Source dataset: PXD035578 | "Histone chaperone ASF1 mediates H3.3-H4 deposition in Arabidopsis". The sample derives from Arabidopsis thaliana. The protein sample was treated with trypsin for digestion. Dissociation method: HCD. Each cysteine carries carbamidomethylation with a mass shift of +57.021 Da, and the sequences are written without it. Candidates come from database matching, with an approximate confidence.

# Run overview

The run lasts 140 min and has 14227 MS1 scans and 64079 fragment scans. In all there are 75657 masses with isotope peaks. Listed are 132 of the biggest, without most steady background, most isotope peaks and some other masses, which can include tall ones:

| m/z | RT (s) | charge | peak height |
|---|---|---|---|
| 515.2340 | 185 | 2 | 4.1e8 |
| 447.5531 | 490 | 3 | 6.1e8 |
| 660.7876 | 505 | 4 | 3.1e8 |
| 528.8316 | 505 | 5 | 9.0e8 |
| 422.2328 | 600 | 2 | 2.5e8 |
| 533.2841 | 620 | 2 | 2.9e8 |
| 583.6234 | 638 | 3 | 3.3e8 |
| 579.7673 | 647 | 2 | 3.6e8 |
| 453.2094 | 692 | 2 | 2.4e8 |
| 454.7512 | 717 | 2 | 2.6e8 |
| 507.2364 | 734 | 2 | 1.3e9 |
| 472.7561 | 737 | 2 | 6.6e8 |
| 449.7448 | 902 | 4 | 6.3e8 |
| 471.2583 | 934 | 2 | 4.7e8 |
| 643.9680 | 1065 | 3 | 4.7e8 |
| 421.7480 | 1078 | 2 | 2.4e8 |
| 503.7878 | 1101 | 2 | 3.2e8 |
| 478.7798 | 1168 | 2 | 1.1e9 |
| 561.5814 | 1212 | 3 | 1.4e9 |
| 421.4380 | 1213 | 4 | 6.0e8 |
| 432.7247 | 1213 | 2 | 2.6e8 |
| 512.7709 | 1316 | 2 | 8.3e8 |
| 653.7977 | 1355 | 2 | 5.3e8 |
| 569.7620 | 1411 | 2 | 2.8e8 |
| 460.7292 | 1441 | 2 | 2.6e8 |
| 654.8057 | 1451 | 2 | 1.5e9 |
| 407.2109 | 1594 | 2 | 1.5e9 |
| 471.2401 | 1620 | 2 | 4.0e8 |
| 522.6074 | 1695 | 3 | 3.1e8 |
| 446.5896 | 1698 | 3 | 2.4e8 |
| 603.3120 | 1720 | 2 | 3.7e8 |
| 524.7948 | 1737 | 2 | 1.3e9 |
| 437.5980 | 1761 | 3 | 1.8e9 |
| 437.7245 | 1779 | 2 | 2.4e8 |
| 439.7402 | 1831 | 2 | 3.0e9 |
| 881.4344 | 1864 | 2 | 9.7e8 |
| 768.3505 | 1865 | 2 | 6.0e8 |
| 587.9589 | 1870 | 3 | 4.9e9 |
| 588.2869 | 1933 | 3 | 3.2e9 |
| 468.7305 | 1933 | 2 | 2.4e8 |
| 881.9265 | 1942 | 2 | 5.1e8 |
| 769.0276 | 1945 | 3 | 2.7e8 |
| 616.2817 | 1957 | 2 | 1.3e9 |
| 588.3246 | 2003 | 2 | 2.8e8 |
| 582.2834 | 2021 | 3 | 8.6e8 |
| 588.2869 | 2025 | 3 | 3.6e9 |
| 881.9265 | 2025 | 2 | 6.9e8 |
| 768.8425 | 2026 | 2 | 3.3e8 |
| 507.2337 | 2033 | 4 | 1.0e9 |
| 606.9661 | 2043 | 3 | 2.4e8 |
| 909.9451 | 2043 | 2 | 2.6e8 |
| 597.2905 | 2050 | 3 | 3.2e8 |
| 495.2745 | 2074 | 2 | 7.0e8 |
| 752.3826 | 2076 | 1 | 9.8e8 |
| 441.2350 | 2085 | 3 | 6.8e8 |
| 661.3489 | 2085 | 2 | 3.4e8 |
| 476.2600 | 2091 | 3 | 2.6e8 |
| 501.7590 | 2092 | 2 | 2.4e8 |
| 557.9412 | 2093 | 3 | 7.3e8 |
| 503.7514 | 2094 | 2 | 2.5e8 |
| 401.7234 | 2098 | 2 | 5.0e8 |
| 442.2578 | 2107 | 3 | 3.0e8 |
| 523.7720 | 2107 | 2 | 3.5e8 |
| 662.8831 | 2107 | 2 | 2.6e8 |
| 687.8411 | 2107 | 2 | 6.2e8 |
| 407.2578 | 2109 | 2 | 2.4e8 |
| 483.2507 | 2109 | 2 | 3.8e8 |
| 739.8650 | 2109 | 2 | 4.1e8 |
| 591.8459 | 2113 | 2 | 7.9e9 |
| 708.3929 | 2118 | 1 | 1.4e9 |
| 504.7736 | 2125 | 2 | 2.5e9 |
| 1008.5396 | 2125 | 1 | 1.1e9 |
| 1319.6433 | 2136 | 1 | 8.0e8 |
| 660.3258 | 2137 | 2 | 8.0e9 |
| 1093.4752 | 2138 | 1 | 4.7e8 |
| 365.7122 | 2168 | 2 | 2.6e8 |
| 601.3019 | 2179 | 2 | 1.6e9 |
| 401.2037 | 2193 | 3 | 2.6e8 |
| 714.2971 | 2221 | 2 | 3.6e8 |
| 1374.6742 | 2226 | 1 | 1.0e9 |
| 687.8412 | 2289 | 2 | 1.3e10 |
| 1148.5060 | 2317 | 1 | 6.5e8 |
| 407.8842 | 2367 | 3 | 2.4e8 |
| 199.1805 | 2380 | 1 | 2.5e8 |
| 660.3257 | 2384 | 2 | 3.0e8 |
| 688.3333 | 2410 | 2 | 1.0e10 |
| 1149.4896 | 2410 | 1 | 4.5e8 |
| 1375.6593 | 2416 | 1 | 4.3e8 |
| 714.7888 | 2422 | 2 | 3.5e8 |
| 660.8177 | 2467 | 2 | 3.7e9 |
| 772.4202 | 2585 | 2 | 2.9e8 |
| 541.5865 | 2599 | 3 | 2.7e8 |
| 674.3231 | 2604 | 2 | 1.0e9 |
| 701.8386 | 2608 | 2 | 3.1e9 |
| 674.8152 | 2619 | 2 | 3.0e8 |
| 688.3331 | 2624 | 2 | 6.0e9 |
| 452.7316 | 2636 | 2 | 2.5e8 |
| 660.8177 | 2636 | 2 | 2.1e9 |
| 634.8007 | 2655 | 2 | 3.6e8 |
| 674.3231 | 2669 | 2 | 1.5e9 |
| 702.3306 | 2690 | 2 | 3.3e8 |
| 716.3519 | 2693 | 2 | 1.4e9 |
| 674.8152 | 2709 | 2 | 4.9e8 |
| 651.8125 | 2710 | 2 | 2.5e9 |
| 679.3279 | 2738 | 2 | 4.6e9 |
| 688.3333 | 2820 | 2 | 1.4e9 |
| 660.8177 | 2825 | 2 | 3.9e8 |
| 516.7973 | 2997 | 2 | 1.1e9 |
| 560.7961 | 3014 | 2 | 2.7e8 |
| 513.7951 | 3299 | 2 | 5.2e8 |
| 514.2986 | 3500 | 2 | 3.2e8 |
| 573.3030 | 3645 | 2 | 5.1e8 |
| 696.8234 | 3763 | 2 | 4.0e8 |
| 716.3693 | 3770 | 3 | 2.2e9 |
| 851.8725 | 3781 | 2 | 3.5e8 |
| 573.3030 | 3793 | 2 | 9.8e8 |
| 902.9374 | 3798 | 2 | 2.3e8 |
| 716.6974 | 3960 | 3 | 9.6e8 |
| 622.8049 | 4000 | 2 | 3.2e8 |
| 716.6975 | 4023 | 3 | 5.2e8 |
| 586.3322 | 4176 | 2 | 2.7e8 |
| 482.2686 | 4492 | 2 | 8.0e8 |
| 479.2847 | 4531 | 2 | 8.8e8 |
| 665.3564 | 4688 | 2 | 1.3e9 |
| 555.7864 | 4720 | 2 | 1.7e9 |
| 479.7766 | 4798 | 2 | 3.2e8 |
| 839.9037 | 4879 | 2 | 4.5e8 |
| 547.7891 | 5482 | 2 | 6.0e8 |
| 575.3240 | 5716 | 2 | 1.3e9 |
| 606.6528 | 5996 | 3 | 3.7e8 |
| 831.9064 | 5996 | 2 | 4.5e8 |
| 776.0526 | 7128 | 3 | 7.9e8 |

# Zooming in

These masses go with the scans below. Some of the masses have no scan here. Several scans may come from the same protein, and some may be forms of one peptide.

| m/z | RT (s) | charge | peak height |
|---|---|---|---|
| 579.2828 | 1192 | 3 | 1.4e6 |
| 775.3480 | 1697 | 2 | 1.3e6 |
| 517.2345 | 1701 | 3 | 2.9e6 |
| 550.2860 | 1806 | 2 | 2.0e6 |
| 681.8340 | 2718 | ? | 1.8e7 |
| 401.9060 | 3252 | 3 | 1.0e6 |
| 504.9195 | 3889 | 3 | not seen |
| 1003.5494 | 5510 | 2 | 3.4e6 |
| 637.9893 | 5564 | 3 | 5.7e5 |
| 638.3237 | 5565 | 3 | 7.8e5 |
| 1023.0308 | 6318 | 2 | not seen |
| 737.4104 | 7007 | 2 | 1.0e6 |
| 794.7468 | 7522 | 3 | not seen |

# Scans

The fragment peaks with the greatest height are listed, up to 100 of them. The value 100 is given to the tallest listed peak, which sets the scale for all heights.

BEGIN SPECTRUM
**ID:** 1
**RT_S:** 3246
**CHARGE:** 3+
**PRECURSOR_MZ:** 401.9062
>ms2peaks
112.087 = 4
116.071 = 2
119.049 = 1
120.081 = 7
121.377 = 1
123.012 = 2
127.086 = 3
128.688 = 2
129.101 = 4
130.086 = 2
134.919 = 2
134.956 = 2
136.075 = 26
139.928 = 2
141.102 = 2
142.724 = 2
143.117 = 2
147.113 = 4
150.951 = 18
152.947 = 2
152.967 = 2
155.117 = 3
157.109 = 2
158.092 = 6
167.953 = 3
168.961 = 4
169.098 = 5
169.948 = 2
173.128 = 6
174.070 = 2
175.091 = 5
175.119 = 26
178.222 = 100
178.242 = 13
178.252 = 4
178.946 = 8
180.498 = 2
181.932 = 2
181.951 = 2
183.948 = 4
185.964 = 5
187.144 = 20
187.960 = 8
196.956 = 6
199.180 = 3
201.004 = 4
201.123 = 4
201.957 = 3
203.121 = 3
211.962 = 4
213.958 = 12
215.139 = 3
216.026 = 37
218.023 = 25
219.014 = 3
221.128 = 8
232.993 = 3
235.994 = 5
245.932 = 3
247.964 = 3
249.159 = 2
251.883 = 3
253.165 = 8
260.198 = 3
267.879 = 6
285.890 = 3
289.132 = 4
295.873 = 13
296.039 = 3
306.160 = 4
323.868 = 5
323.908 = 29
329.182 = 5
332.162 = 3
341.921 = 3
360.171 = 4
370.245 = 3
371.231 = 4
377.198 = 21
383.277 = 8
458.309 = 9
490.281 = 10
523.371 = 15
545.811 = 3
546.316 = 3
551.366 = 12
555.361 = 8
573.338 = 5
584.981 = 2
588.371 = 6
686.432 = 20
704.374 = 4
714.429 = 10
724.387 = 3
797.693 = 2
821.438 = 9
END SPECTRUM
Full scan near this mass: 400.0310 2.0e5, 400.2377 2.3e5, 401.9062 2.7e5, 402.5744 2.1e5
Sequence: LIRPAYIAMR (99%)
Explained peaks: 112.087 = imm R-NH3; 136.075 = imm Y; 157.109 = y1-H2O; 158.092 = y1-NH3; 175.119 = y1; 199.180 = a2; 289.132 = y2-NH3; 306.160 = y2; 332.162 = internal PAY; 360.171 = y3-NH3; 377.198 = y3; 383.277 = b3; 490.281 = y4; 523.371 = a5; 545.811 = y9++; 546.316 = y9++ iso1; 551.366 = b5; 686.432 = a6; 714.429 = b6; 724.387 = y6; 821.438 = y7

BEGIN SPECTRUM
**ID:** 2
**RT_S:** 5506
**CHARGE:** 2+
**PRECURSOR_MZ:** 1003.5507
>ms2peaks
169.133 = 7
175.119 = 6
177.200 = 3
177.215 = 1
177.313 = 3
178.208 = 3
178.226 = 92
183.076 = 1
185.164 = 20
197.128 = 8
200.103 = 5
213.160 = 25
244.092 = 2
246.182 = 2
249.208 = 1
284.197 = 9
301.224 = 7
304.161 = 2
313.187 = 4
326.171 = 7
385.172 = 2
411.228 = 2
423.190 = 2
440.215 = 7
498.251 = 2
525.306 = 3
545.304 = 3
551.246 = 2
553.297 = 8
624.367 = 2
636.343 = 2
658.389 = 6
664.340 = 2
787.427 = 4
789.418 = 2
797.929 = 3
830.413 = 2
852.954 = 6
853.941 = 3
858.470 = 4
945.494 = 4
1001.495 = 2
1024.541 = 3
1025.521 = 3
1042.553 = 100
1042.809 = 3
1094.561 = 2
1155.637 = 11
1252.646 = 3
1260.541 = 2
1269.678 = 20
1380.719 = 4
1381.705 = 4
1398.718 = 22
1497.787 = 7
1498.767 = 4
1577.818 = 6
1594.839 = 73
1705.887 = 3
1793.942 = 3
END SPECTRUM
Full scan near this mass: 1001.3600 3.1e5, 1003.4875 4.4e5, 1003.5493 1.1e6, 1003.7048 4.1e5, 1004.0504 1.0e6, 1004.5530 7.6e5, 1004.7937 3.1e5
Sequence: VIAQPVENLPSAEIQLER (99%)
Explained peaks: 169.133 = internal PV-CO; 175.119 = y1; 185.164 = a2; 197.128 = internal PV; 200.103 = internal AQ; 213.160 = b2; 244.092 = internal EN; 284.197 = b3; 304.161 = y2; 313.187 = internal IAQ; 326.171 = internal PVE; 385.172 = internal PSAE; 440.215 = internal PVEN; 545.304 = y4; 553.297 = internal PVENL; 658.389 = y5; 787.427 = y6; 789.418 = y14-NH3++; 797.929 = y14++; 852.954 = y15-H2O++; 858.470 = y7; 945.494 = y8; 1024.541 = y9-H2O; 1025.521 = y9-NH3; 1042.553 = y9; 1155.637 = y10; 1252.646 = y11-NH3; 1269.678 = y11; 1380.719 = y12-H2O; 1381.705 = y12-NH3; 1398.718 = y12; 1497.787 = y13; 1577.818 = y14-NH3; 1594.839 = y14; 1705.887 = y15-NH3; 1793.942 = y16

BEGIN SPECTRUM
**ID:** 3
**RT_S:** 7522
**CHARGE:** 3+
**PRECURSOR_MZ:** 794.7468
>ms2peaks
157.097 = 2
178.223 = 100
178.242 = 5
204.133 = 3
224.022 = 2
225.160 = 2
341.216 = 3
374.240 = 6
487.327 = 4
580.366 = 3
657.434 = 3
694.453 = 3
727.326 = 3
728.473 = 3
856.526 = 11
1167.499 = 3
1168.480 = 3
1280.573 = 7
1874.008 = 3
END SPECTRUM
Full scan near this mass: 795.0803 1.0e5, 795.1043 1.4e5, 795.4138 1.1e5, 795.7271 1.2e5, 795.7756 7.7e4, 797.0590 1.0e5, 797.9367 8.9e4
Sequence: GVALGCGHDNEGLFVGAAGLLGLGK (90%)
Explained peaks: 157.097 = b2; 204.133 = y2; 341.216 = b4; 374.240 = y4; 487.327 = y5; 657.434 = y7; 728.473 = y8; 856.526 = y10; 1167.499 = b12; 1280.573 = b13

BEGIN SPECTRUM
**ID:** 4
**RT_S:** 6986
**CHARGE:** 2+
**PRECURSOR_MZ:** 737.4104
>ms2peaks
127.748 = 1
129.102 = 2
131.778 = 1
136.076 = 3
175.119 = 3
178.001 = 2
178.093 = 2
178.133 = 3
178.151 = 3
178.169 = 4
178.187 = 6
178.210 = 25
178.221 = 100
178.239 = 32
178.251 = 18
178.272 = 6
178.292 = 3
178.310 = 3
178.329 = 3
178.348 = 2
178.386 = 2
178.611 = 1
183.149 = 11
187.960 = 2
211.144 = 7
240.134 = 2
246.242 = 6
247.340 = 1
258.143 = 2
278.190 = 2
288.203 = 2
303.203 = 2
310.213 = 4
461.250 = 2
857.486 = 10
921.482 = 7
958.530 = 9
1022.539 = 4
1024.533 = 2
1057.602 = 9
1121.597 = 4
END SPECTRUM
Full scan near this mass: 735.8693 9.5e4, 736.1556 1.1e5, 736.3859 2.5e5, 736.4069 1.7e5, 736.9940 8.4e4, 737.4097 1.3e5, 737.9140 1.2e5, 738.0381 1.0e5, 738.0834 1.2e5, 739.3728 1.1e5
Sequence: AAPIVTPLM(+15.99)EFIR (85%); or another sequence or form (15%)
Explained peaks: 175.119 = y1; 240.134 = b3; 288.203 = y2; 461.250 = y7++; 857.486 = y7-CH4SO; 921.482 = y7; 958.530 = y8-CH4SO; 1022.539 = y8; 1057.602 = y9-CH4SO; 1121.597 = y9

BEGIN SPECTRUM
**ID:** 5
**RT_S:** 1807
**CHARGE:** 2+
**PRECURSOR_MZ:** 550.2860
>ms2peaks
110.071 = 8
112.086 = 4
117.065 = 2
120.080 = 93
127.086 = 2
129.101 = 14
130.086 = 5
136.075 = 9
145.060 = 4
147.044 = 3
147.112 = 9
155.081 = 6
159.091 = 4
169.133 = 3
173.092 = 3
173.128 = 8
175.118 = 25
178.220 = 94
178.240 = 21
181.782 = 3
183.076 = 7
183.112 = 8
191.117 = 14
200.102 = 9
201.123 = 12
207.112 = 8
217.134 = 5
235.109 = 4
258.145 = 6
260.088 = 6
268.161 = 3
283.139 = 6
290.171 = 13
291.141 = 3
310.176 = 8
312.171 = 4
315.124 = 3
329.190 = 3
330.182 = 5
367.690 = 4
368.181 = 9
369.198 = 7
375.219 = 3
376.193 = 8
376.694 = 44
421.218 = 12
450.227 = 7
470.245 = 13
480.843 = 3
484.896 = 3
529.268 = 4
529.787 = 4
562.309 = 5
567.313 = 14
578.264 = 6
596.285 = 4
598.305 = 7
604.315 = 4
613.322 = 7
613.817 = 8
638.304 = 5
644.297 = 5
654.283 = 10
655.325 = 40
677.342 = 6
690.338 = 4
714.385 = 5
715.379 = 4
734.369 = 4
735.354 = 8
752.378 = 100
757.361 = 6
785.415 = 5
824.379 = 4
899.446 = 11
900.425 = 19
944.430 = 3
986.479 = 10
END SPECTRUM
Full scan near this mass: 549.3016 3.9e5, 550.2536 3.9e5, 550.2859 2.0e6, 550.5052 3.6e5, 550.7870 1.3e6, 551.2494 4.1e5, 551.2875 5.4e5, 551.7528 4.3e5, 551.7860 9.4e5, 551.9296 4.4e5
Sequence: LSFPGQTGHR (99%)
Explained peaks: 110.071 = imm H; 112.086 = imm R-NH3; 120.080 = imm F; 127.086 = internal PG-CO; 155.081 = internal PG; 173.128 = a2; 175.118 = y1; 183.112 = b2-H2O; 201.123 = b2; 207.112 = internal SF-CO; 235.109 = internal SF; 283.139 = internal PGQ; 291.141 = y5-NH3++; 330.182 = b3-H2O; 367.690 = y7-H2O++; 368.181 = y7-NH3++; 369.198 = y3; 376.694 = y7++; 450.227 = y8++; 470.245 = y4; 578.264 = internal PGQTGH; 598.305 = y5; 638.304 = y6-NH3; 655.325 = y6; 734.369 = y7-H2O; 735.354 = y7-NH3; 752.378 = y7; 899.446 = y8; 986.479 = y9

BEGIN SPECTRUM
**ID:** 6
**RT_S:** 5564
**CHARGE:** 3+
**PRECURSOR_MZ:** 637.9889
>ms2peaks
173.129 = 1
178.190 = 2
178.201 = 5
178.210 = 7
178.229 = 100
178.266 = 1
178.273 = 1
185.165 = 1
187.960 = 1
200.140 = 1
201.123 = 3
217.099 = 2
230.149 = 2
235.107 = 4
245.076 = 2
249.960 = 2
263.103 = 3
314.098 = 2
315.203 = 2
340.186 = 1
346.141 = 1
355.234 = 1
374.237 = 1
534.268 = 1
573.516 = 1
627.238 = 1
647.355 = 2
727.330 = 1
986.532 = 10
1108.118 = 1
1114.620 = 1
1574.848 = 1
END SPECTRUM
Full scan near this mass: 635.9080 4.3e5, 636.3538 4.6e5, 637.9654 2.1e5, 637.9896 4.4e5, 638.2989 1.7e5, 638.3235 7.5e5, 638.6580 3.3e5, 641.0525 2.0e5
Sequence: FDESFATKPLELCNLK (90%)
Explained peaks: 235.107 = a2; 263.103 = b2; 374.237 = y3; 534.268 = y4; 647.355 = y5; 986.532 = y8; 1114.620 = y9

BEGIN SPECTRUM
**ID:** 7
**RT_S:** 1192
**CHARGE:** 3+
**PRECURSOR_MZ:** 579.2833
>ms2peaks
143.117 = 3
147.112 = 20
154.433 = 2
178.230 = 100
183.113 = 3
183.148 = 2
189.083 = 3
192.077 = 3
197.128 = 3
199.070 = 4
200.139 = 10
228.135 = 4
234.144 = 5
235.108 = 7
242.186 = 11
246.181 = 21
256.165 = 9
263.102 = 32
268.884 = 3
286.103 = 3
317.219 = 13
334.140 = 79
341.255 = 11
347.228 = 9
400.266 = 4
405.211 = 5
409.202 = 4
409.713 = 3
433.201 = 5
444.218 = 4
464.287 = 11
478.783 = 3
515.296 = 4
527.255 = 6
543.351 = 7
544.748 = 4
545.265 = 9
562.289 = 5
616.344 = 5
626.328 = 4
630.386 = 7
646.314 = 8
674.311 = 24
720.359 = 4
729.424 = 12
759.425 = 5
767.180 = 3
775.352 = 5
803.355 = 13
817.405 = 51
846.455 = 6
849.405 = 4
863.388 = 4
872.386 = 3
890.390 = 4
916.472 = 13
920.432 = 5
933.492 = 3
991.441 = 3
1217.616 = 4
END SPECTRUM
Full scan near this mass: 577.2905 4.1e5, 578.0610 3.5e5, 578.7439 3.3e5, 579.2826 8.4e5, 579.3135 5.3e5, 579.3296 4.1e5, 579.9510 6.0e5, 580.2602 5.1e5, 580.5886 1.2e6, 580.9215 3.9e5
Sequence: REASTEESSESPVLSK (99%)
Explained peaks: 147.112 = y1; 234.144 = y2; 347.228 = y3; 444.218 = b4; 527.255 = b5-H2O; 543.351 = y5; 545.265 = b5; 630.386 = y6; 646.314 = a6; 674.311 = b6; 759.425 = y7; 803.355 = b7; 846.455 = y8; 872.386 = b8-H2O; 890.390 = b8; 916.472 = y9-NH3; 933.492 = y9

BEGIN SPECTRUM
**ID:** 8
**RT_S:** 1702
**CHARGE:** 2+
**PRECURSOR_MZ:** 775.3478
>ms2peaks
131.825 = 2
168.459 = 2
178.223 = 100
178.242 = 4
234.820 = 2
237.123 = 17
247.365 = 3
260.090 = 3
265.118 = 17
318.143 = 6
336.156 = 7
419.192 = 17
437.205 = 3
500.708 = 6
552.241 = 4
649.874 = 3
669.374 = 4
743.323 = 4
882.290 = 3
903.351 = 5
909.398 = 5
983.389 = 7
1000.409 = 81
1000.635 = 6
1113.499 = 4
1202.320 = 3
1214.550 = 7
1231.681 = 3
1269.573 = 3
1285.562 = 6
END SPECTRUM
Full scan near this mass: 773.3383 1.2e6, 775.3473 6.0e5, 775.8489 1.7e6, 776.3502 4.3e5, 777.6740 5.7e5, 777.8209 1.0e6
Sequence: TYATIPCSSPHCR (99%)
Explained peaks: 237.123 = a2; 265.118 = b2; 318.143 = b3-H2O; 336.156 = b3; 419.192 = b4-H2O; 437.205 = b4; 500.708 = y8++; 552.241 = y4-NH3; 743.323 = y6; 903.351 = y7; 983.389 = y8-NH3; 1000.409 = y8; 1113.499 = y9; 1214.550 = y10; 1285.562 = y11

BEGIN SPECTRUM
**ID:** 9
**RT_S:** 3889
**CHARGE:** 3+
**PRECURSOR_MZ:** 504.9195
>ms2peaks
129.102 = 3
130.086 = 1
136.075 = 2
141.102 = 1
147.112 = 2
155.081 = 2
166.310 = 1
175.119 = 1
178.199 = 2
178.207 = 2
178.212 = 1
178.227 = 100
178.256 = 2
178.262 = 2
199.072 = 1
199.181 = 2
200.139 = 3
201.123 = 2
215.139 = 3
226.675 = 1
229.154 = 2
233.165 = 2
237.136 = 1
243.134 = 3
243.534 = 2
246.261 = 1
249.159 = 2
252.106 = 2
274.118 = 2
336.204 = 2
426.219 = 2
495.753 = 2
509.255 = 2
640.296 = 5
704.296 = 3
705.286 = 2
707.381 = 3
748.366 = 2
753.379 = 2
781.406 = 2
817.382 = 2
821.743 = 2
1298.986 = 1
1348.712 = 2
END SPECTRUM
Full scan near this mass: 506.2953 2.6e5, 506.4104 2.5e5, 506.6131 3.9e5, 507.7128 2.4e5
Sequence: unassigned

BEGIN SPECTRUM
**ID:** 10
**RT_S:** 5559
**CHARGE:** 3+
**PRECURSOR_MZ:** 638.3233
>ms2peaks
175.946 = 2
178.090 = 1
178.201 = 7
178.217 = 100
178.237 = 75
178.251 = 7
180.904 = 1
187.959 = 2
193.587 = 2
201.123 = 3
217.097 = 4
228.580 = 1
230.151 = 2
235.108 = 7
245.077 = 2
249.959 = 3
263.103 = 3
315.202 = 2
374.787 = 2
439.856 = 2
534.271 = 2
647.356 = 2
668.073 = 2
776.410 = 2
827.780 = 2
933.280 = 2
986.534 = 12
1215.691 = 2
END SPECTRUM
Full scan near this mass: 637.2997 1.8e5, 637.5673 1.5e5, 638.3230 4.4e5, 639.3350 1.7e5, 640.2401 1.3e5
Sequence: FDESFATKPLELCNLK with an M+1 precursor (90%)
Explained peaks: 235.108 = a2; 263.103 = b2; 534.271 = y4; 647.356 = y5; 986.534 = y8

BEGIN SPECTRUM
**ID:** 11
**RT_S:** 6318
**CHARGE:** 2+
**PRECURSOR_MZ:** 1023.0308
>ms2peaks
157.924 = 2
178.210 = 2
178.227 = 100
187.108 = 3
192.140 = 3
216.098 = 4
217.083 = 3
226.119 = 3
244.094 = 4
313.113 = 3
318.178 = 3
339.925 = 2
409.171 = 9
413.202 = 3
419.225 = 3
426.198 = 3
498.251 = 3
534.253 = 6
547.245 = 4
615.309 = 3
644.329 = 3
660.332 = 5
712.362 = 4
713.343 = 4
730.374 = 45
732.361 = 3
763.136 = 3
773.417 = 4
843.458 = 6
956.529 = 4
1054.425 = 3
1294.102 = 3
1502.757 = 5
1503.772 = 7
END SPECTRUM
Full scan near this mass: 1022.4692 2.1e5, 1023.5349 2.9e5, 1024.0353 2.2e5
Sequence: GADVSLPATNYLIPVDTNGK (90%)
Explained peaks: 187.108 = y2-NH3; 216.098 = a3; 244.094 = b3; 318.178 = y3; 413.202 = internal PVDT; 419.225 = y4; 534.253 = y5; 615.309 = y6-H2O; 660.332 = internal PATNYL; 712.362 = y7-H2O; 713.343 = y7-NH3; 730.374 = y7; 843.458 = y8

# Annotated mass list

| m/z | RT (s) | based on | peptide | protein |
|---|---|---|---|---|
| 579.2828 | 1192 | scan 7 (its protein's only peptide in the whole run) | REASTEESSESPVLSK | KIN6 (rests on one peptide) |
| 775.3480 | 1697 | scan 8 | TYATIPCSSPHCR | APF2 |
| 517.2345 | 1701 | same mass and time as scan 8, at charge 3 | TYATIPCSSPHCR | APF2 |
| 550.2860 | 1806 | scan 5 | LSFPGQTGHR | APF2 |
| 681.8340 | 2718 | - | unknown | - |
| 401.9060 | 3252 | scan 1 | LIRPAYIAMR | APF2 |
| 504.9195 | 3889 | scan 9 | unknown | - |
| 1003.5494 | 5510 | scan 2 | VIAQPVENLPSAEIQLER | UPF3 |
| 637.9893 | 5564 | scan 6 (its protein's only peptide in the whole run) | FDESFATKPLELCNLK | CWINV2 (rests on one peptide) |
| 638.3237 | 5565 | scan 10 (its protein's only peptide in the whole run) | FDESFATKPLELCNLK with an M+1 precursor | CWINV2 (rests on one peptide) |
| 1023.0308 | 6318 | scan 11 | GADVSLPATNYLIPVDTNGK | APF2 |
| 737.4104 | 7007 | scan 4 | AAPIVTPLM(+15.99)EFIR | UPF3 |
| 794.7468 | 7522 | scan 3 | GVALGCGHDNEGLFVGAAGLLGLGK | APF2 |

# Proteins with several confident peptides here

- Scans 1, 3, 5, 8 and 11: 5 peptides of Aspartyl protease family protein 2 (APF2, Q9LNJ3). These scans cover residues 191-203, 247-271, 274-283, 373-382 and 424-443 of its 485 residues.
- Scans 2 and 4: 2 peptides of Regulator of nonsense transcripts UPF3 (UPF3, Q9FVW4). These scans cover residues 124-141 and 152-164 of its 482 residues.